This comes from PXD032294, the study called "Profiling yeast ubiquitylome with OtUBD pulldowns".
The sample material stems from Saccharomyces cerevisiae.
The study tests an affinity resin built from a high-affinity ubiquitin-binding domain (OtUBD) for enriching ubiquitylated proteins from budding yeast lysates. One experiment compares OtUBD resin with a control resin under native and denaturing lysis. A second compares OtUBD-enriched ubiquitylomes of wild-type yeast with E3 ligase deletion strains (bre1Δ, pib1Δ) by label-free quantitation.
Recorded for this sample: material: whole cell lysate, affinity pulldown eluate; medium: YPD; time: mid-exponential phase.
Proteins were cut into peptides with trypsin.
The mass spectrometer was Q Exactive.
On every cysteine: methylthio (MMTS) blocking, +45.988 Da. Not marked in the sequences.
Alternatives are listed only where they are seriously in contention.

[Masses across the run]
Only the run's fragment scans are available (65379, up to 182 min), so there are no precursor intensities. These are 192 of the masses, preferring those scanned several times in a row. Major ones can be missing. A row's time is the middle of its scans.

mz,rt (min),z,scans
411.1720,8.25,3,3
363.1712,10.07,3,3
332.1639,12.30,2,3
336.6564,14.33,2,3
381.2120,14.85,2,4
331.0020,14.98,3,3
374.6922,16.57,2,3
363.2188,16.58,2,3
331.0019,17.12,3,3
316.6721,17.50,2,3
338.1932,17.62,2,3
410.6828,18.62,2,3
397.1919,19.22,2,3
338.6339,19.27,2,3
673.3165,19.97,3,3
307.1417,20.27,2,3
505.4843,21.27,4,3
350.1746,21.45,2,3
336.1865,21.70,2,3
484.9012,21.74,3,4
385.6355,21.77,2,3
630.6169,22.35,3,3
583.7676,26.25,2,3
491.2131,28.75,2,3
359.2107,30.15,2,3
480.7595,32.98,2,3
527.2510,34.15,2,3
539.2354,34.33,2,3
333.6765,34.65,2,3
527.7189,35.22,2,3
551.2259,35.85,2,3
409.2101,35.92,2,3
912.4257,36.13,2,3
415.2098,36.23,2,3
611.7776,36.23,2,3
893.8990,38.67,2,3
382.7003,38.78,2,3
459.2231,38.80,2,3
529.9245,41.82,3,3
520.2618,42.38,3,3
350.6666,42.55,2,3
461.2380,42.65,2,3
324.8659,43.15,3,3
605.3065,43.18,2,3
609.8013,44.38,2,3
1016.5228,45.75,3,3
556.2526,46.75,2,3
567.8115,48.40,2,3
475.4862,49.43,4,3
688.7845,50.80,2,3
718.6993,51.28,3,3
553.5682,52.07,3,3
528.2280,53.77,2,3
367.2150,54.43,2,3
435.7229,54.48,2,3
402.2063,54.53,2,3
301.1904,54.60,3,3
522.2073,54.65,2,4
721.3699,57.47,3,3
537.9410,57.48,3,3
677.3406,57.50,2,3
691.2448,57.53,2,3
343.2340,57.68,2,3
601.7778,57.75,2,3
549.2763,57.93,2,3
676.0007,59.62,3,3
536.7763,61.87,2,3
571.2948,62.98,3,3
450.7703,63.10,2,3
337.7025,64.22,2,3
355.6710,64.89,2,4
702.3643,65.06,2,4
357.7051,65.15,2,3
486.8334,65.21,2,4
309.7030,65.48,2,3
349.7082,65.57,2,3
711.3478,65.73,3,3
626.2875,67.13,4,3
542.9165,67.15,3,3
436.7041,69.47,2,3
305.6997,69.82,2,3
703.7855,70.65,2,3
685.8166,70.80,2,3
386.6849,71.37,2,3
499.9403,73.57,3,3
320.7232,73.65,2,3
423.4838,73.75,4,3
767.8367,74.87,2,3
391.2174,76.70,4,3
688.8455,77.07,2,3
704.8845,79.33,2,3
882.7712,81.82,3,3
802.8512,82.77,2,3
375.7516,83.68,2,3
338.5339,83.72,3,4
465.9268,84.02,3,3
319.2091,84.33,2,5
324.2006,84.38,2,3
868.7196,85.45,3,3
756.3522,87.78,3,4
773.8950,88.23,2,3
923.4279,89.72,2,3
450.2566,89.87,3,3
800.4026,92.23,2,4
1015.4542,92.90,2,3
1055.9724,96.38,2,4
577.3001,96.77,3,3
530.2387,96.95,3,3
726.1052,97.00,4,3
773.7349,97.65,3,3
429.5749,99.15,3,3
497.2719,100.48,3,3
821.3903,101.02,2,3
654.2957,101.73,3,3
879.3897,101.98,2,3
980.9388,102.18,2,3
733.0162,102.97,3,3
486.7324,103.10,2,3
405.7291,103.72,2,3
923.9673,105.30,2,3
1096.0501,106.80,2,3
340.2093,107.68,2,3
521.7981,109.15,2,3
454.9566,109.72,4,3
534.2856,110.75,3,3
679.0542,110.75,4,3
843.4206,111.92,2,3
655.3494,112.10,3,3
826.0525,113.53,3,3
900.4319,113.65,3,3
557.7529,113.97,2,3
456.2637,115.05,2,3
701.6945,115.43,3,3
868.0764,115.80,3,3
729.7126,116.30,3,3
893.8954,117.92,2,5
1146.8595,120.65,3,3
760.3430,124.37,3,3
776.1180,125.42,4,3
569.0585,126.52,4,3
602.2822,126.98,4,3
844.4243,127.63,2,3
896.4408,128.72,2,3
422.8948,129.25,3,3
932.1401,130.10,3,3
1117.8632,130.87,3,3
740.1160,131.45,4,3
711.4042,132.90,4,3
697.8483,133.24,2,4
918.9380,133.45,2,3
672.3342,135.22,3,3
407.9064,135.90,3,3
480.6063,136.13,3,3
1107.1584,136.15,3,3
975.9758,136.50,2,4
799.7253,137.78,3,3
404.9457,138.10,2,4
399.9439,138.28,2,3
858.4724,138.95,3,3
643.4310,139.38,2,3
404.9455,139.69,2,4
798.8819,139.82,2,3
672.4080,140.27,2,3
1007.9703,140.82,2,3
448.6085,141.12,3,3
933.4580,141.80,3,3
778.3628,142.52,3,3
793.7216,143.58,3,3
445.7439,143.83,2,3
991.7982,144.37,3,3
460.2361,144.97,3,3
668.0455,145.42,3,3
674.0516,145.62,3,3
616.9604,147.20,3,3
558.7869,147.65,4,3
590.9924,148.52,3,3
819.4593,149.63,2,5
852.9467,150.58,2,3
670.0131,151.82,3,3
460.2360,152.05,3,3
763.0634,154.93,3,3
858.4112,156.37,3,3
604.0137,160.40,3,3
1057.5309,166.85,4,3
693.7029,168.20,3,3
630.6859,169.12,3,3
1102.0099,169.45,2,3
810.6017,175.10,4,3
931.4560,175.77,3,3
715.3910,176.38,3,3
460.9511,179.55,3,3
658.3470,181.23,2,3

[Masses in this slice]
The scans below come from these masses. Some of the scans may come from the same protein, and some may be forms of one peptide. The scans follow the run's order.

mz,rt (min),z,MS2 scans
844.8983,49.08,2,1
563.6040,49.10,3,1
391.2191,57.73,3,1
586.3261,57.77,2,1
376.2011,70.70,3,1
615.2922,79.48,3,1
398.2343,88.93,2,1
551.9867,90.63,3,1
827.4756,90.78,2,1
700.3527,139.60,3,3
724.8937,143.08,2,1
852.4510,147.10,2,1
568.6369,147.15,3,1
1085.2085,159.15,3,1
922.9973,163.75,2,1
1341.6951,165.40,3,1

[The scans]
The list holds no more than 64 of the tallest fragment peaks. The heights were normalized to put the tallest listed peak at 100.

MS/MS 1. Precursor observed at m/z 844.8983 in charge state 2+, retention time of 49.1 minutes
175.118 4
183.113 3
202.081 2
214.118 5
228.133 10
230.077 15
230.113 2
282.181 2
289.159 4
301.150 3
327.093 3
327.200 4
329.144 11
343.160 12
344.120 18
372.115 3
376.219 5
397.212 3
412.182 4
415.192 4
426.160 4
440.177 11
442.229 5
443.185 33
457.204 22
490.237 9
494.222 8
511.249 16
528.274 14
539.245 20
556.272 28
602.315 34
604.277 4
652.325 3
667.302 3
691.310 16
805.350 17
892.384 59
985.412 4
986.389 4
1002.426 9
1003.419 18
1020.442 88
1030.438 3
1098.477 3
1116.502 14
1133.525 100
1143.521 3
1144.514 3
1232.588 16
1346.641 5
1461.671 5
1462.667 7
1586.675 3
Rank 1: INDNVIQSNSNSNNR (confidence 0.99)
Source protein: Arrestin-related trafficking adapter 6 (ALY1, P36117)
Explained peaks:
175.118,y1
289.159,y2
490.237,y4
604.277,y5
691.310,y6
805.350,y7
892.384,y8
1020.442,y9
1133.525,y10
1232.588,y11
1346.641,y12
1461.671,y13
228.133,b2
343.160,b3
457.204,b4
556.272,b5
1002.426,y9-H2O
1003.419,y9-NH3
1116.502,y10-NH3
440.177,b4-NH3
539.245,b5-NH3
652.325,b6-NH3
528.274,a5
202.081,internal SN
214.118,internal NV
230.077,internal ND
327.200,internal NVI
329.144,internal DNV
344.120,internal NDN
442.229,internal DNVI
443.185,internal NDNV
1462.667,y13 isotope

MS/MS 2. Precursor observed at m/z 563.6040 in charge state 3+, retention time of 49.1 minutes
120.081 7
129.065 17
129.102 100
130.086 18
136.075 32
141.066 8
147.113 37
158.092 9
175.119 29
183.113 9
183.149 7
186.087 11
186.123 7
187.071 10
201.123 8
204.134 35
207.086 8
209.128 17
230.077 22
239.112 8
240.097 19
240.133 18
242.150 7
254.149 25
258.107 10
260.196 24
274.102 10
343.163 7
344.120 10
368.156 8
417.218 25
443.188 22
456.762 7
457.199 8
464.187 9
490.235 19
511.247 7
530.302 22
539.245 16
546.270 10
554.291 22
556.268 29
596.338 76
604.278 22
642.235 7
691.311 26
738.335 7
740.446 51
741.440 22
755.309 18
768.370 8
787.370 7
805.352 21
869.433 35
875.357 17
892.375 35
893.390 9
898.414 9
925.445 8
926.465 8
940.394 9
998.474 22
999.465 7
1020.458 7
Same neutral mass as scan 1, in a different charge state and at about the same time. Recurring here: that scan's b5, y1, y4, y5, y6, y7, y8 and y9.
Rank 1: INDNVIQSNSNSNNR (confidence 0.99)
Source protein: Arrestin-related trafficking adapter 6 (ALY1, P36117)
Explained peaks:
175.119,y1
490.235,y4
604.278,y5
691.311,y6
805.352,y7
892.375,y8
1020.458,y9
343.163,b3
457.199,b4
556.268,b5
998.474,b9
158.092,y1-NH3
875.357,y8-NH3
539.245,b5-NH3
344.120,internal NDN
443.188,internal NDNV

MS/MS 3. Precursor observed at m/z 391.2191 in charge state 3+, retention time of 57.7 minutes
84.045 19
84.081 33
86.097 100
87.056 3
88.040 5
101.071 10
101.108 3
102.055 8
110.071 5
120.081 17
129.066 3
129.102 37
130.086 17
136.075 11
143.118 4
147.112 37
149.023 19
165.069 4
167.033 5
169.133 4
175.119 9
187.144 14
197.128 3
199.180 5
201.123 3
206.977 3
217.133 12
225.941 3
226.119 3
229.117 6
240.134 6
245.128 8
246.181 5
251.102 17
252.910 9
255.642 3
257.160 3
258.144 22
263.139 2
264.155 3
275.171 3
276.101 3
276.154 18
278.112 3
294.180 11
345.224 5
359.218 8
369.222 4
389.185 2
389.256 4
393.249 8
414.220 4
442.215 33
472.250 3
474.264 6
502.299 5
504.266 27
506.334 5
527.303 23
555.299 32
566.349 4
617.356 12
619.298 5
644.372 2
Rank 1: NRGNILLDEK (confidence 0.99)
Source protein: Arrestin-related trafficking adapter 6 (ALY1, P36117)
Explained peaks:
147.112,y1
276.154,y2
504.266,y4
442.215,b4
555.299,b5
129.102,y1-H2O
130.086,y1-NH3
258.144,y2-H2O
87.056,a1
414.220,a4
527.303,a5
201.123,internal LD-CO
229.117,internal LD
84.045,Imm-E-H2O
84.081,Imm-K-NH3
86.097,Imm-L/I
88.040,Imm-D
101.108,Imm-K
102.055,Imm-E

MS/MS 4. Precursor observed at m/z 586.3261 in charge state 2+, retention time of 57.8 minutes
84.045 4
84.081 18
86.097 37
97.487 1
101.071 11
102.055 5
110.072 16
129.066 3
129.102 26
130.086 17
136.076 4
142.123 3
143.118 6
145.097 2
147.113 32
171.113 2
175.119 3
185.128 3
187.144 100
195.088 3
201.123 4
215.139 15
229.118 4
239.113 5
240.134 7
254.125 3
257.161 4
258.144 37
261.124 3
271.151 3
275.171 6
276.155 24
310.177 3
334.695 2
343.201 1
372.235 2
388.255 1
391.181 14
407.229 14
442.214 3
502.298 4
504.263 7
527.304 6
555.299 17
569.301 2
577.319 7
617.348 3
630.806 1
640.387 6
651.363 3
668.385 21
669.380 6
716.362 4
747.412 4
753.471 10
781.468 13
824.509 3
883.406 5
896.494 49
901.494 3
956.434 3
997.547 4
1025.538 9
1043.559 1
The same neutral mass as scan 3, in a different charge state and at about the same time. Recurring here: that scan's b4, b5, y1, y2 and y4.
Rank 1: NRGNILLDEK (confidence 0.99)
Source protein: Arrestin-related trafficking adapter 6 (ALY1, P36117)
Explained peaks:
147.113,y1
276.155,y2
391.181,y3
504.263,y4
617.348,y5
901.494,y8
271.151,b2
442.214,b4
555.299,b5
668.385,b6
334.695,b6^2
781.468,b7
896.494,b8
1025.538,b9
129.102,y1-H2O
130.086,y1-NH3
258.144,y2-H2O
254.125,b2-NH3
651.363,b6-NH3
527.304,a5
640.387,a6
753.471,a7
997.547,a9
577.319,prec-H2O^2
201.123,internal LD-CO
229.118,internal LD
84.045,Imm-E-H2O
84.081,Imm-K-NH3
86.097,Imm-L/I
102.055,Imm-E

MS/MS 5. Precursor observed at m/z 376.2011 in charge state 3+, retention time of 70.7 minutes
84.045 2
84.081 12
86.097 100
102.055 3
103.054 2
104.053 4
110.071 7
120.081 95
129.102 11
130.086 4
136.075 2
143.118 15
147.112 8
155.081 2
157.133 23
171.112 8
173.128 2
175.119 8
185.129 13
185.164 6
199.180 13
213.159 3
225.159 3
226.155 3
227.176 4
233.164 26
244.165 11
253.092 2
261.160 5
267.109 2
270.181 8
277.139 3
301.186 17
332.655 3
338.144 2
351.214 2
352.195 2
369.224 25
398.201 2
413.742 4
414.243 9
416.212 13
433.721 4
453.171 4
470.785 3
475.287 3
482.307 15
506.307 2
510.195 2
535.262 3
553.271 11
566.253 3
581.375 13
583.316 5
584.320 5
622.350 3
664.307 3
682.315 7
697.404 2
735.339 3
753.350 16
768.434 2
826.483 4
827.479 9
Rank 1: FLLAEHN(deam)GPK (confidence 0.99)
Source protein: Arrestin-related trafficking adapter 6 (ALY1, P36117)
Explained peaks:
147.112,y1
244.165,y2
301.186,y3
416.212,y4
553.271,y5
277.139,y5^2
682.315,y6
753.350,y7
433.721,y8^2
261.160,b2
129.102,y1-H2O
130.086,y1-NH3
226.155,y2-H2O
398.201,y4-H2O
664.307,y6-H2O
332.655,y6-H2O^2
735.339,y7-H2O
233.164,a2
155.081,internal GP
157.133,internal LA-CO
185.129,internal LA
199.180,internal LL-CO
227.176,internal LL
253.092,internal HN(deam)
267.109,internal EH
338.144,internal AEH
453.171,internal AEHN(deam)
84.045,Imm-E-H2O
84.081,Imm-K-NH3
86.097,Imm-L/I
102.055,Imm-E
110.071,Imm-H
120.081,Imm-F

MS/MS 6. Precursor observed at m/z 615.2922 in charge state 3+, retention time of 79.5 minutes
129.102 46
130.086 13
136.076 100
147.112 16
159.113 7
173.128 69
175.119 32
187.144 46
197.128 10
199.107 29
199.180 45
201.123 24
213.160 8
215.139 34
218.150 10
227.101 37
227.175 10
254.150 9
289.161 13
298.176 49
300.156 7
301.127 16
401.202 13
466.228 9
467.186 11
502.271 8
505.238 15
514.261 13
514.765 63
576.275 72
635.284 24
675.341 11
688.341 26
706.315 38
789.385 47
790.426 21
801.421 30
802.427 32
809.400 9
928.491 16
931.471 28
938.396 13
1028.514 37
Rank 1: N(deam)HVDPAAYSVNVASENR (confidence 0.98)
Source protein: Arrestin-related trafficking adapter 6 (ALY1, P36117)
Explained peaks:
175.119,y1
289.161,y2
505.238,y4
576.275,y5
675.341,y6
789.385,y7
467.186,b4
635.284,b6
706.315,b7
938.396,b9-H2O
136.076,Imm-Y

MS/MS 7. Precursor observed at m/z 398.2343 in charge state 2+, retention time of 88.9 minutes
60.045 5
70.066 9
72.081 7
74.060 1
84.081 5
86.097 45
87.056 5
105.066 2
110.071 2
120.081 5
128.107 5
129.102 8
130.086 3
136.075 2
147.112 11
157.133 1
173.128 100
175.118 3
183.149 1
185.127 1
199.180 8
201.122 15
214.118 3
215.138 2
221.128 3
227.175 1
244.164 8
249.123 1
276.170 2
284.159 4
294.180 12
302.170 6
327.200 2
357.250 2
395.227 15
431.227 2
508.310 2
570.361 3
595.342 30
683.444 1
Rank 1: SISITFK (confidence 0.99)
Source protein: Arrestin-related trafficking adapter 6 (ALY1, P36117)
Explained peaks:
147.112,y1
294.180,y2
395.227,y3
508.310,y4
595.342,y5
201.122,b2
129.102,y1-H2O
130.086,y1-NH3
276.170,y2-H2O
60.045,a1
173.128,a2
215.138,internal IT
221.128,internal TF-CO
249.123,internal TF
284.159,internal SIT-H2O
302.170,internal SIT
74.060,Imm-T
84.081,Imm-K-NH3
86.097,Imm-L/I
120.081,Imm-F

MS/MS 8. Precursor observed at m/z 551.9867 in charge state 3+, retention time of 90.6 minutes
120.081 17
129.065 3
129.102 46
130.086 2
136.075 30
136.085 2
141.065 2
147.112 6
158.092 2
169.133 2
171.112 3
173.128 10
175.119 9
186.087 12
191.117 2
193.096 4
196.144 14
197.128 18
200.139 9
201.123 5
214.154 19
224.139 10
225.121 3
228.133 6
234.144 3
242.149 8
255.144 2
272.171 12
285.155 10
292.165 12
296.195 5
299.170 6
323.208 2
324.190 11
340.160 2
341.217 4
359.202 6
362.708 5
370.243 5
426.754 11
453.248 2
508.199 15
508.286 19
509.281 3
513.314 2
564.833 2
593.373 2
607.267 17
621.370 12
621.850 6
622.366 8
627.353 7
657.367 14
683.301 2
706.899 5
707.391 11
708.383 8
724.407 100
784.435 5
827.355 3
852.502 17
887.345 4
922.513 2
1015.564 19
Rank 1: QLVANIYKPNQIPR (confidence 0.99)
Source protein: Arrestin-related trafficking adapter 6 (ALY1, P36117)
Explained peaks:
175.119,y1
272.171,y2
513.314,y4
627.353,y5
724.407,y6
362.708,y6^2
852.502,y7
426.754,y7^2
1015.564,y8
508.286,y8^2
564.833,y9^2
621.850,y10^2
657.367,y11^2
706.899,y12^2
242.149,b2
341.217,b3
158.092,y1-NH3
255.144,y2-NH3
224.139,b2-H2O
225.121,b2-NH3
323.208,b3-H2O
324.190,b3-NH3
621.370,b6-H2O
784.435,b7-H2O
214.154,a2
171.112,internal VA
186.087,internal AN
200.139,internal NI-CO
228.133,internal NI
285.155,internal VAN
292.165,internal YK
299.170,internal ANI
340.160,internal PNQ
136.075,Imm-Y

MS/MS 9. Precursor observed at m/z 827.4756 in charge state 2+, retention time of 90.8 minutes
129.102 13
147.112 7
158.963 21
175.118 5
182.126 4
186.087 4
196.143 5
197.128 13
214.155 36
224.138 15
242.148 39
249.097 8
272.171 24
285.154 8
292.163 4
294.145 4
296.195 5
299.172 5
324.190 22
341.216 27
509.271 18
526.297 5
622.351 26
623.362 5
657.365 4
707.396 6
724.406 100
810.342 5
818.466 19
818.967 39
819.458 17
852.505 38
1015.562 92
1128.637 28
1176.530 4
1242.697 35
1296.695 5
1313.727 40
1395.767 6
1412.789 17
The same neutral mass as scan 8, in a different charge state and at about the same time. Recurring here: scan 8's b2, b3, y1, y2, y6, y7, y8 and y11^2.
Rank 1: QLVANIYKPNQIPR (confidence 0.99)
Source protein: Arrestin-related trafficking adapter 6 (ALY1, P36117)
Explained peaks:
175.118,y1
272.171,y2
724.406,y6
852.505,y7
1015.562,y8
1128.637,y9
1242.697,y10
1313.727,y11
657.365,y11^2
1412.789,y12
242.148,b2
341.216,b3
526.297,b5
1296.695,y11-NH3
1395.767,y12-NH3
224.138,b2-H2O
324.190,b3-NH3
509.271,b5-NH3
622.351,b6-NH3
214.155,a2
818.466,prec-H2O^2
818.967,prec-NH3^2
186.087,internal AN
285.154,internal VAN
292.163,internal YK
299.172,internal ANI

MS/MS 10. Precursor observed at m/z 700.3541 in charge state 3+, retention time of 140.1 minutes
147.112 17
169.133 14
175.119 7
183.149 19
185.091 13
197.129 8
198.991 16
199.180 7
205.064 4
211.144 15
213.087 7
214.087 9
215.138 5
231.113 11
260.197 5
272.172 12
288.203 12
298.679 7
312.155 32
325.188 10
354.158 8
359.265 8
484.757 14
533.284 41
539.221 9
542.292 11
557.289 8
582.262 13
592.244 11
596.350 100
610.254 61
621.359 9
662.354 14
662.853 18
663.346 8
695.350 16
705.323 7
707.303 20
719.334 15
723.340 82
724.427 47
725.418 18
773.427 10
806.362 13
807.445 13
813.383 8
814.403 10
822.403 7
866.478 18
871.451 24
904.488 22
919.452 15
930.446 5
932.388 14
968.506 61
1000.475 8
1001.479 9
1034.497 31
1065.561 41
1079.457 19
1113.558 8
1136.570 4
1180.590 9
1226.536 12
Rank 1: GAADSHAIPVDPPSYFDVLK (confidence 0.99)
Source protein: Arrestin-related trafficking adapter 6 (ALY1, P36117)
Explained peaks:
147.112,y1
260.197,y2
359.265,y3
621.359,y5
871.451,y7
968.506,y8
484.757,y8^2
1065.561,y9
533.284,y9^2
1180.590,y10
539.221,b6
610.254,b7
723.340,b8
1034.497,b11
813.383,b16^2
592.244,b7-H2O
582.262,a7
695.350,a8
312.155,internal PVD
707.303,internal PPSYFD

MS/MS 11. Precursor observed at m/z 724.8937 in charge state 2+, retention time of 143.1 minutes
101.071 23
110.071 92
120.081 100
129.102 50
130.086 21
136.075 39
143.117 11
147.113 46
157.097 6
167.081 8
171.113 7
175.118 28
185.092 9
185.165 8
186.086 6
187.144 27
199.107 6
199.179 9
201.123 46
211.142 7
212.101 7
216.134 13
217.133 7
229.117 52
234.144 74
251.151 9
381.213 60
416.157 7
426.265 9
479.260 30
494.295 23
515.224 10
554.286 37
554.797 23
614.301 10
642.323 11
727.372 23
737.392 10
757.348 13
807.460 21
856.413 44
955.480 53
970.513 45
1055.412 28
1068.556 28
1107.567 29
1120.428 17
Rank 1: DLLHYDVVIFSK (confidence 0.99)
Source protein: Arrestin-related trafficking adapter 6 (ALY1, P36117)
Explained peaks:
147.113,y1
234.144,y2
381.213,y3
494.295,y4
807.460,y7
970.513,y8
1107.567,y9
554.286,y9^2
229.117,b2
479.260,b4
642.323,b5
757.348,b6
856.413,b7
955.480,b8
1068.556,b9
129.102,y1-H2O
130.086,y1-NH3
216.134,y2-H2O
201.123,a2
251.151,internal LH
416.157,internal HYD
515.224,internal HYDV
110.071,Imm-H
120.081,Imm-F
136.075,Imm-Y

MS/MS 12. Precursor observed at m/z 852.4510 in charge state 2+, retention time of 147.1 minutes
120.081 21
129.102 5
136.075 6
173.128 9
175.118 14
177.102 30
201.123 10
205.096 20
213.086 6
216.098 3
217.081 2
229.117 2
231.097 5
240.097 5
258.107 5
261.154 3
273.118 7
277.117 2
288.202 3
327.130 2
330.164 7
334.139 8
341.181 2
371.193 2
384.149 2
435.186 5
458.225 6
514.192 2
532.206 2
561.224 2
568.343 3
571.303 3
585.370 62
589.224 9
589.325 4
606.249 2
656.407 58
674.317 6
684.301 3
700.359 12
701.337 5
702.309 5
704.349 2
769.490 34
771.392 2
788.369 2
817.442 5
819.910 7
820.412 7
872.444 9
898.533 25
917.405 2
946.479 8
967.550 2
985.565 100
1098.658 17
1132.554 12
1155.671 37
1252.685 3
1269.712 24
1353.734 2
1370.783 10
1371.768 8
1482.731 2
Rank 1: GFETNGLSEIAPSILR (confidence 0.99)
Source protein: Arrestin-related trafficking adapter 6 (ALY1, P36117)
Explained peaks:
175.118,y1
288.202,y2
585.370,y5
656.407,y6
769.490,y7
898.533,y8
985.565,y9
1098.658,y10
1155.671,y11
1269.712,y12
205.096,b2
334.139,b3
435.186,b4
606.249,b6
568.343,y5-NH3
967.550,y9-H2O
1252.685,y12-NH3
1353.734,y13-NH3
532.206,b5-NH3
589.224,b6-NH3
702.309,b7-NH3
917.405,b9-H2O
177.102,a2
173.128,internal LS-CO
201.123,internal LS
213.086,internal ET-H2O
216.098,internal TN
217.081,internal SE
231.097,internal ET
273.118,internal TNG
277.117,internal FE
330.164,internal LSE
120.081,Imm-F

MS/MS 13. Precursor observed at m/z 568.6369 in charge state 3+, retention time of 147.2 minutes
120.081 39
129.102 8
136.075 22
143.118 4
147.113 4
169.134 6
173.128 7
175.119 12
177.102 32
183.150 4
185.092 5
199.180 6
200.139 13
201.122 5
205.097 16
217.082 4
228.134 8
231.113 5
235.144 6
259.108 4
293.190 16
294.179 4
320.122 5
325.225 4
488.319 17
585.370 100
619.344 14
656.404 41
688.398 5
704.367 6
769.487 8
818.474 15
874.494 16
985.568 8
Same neutral mass as scan 12, in a different charge state and at about the same time. Shared peaks include that scan's b2, y1, y5, y6, y7 and y9.
Rank 1: GFETNGLSEIAPSILR (confidence 0.90)
Source protein: Arrestin-related trafficking adapter 6 (ALY1, P36117)
Explained peaks:
175.119,y1
488.319,y4
585.370,y5
293.190,y5^2
656.404,y6
769.487,y7
985.568,y9
205.097,b2
177.102,a2
173.128,internal LS-CO
185.092,internal PS
201.122,internal LS
217.082,internal SE
120.081,Imm-F

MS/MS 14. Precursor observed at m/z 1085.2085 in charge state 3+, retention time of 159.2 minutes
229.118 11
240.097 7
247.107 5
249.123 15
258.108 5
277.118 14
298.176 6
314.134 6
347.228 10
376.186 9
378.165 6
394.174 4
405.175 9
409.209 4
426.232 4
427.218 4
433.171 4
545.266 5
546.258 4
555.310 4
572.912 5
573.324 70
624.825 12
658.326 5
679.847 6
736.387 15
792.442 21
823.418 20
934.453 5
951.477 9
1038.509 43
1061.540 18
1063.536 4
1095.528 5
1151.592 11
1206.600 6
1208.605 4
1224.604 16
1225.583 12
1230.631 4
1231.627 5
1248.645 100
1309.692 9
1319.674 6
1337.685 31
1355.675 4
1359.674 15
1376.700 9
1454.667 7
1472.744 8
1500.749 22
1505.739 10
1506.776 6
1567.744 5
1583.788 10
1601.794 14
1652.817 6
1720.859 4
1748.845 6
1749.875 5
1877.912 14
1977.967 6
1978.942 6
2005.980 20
Rank 1: EVFIFRPGDYIYTFEQPISQSYPESIK (confidence 0.99)
Source protein: Arrestin-related trafficking adapter 6 (ALY1, P36117)
Explained peaks:
347.228,y3
573.324,y5
736.387,y6
823.418,y7
951.477,y8
1038.509,y9
1151.592,y10
1248.645,y11
624.825,y11^2
1376.700,y12
1505.739,y13
1652.817,y14
229.118,b2
376.186,b3
792.442,b6
1061.540,b9
1224.604,b10
1337.685,b11
1500.749,b12
1601.794,b13
1877.912,b15
2005.980,b16
555.310,y5-H2O
934.453,y8-NH3
1230.631,y11-H2O
1231.627,y11-NH3
1359.674,y12-NH3
679.847,y12-H2O^2
1206.600,b10-H2O
1319.674,b11-H2O
1583.788,b13-H2O
1309.692,a11
1977.967,a16
240.097,internal EQ-H2O
249.123,internal TF
258.108,internal EQ
277.118,internal FE
298.176,internal PIS
314.134,internal PES
378.165,internal TFE
405.175,internal FEQ
426.232,internal QPIS
427.218,internal PESI
433.171,internal PGDY
546.258,internal PGDYI

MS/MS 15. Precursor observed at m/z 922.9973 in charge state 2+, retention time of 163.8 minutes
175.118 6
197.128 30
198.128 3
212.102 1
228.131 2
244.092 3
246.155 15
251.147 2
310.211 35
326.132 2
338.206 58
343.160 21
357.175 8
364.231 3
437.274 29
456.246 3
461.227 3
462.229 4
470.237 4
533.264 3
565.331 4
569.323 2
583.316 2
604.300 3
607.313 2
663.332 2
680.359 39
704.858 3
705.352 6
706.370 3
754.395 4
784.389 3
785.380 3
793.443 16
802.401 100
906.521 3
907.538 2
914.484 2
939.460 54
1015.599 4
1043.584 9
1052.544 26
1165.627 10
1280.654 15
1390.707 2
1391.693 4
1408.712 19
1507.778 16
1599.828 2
Rank 1: ERQTSVTRAM(ox)RPAVAR (confidence 0.45)
Source protein: Protein phosphatase type 2A regulatory subunit RTS3 (RTS3, P53289), if the peptide is right
Explained peaks:
175.118,y1
246.155,y2
1043.584,y9
802.401,b7
1599.828,b14
784.389,b7-H2O
785.380,b7-NH3
914.484,prec-NH3^2

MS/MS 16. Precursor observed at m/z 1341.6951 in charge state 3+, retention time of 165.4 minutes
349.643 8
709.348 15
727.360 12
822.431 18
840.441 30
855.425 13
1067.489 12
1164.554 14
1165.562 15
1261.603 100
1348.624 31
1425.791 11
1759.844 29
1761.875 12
Rank 1: ELTSPQALPLSPITSPILNYQPLSNSPPPDFDFDLAK (confidence 0.60)
Source protein: Arrestin-related trafficking adapter 6 (ALY1, P36117), if the peptide is right
Explained peaks:
855.425,y7
1067.489,y9
1164.554,y10
1261.603,y11
1348.624,y12
1759.844,y16
727.360,b7
840.441,b8
709.348,b7-H2O
822.431,b8-H2O
1165.562,y10 isotope

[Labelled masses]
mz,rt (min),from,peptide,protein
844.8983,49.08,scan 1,INDNVIQSNSNSNNR,ALY1
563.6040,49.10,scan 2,INDNVIQSNSNSNNR,ALY1
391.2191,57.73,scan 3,NRGNILLDEK,ALY1
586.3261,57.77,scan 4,NRGNILLDEK,ALY1
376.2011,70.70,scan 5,FLLAEHN(deam)GPK,ALY1
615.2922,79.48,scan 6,N(deam)HVDPAAYSVNVASENR,ALY1
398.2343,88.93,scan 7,SISITFK,ALY1
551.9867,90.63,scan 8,QLVANIYKPNQIPR,ALY1
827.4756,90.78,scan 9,QLVANIYKPNQIPR,ALY1
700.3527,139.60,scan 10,GAADSHAIPVDPPSYFDVLK,ALY1
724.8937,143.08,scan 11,DLLHYDVVIFSK,ALY1
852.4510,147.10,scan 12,GFETNGLSEIAPSILR,ALY1
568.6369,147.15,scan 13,GFETNGLSEIAPSILR,ALY1
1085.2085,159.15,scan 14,EVFIFRPGDYIYTFEQPISQSYPESIK,ALY1
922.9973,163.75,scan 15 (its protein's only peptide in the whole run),ERQTSVTRAM(ox)RPAVAR (only a guess),"RTS3, if the peptide is right (rests on one peptide)"
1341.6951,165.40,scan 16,ELTSPQALPLSPITSPILNYQPLSNSPPPDFDFDLAK (uncertain),"ALY1, if the peptide is right"

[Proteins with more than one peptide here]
- Scans 1, 2, 3, 4, 5, 6, 7, 8, 9, 10, 11, 12, 13 and 14: 10 peptides of Arrestin-related trafficking adapter 6 (ALY1, P36117). These scans cover residues 51-66, 81-87, 268-294, 349-360, 415-424, 439-448, 620-633, 672-691, 836-850 and 885-901 of its 915 residues. Scan 16 may belong here too.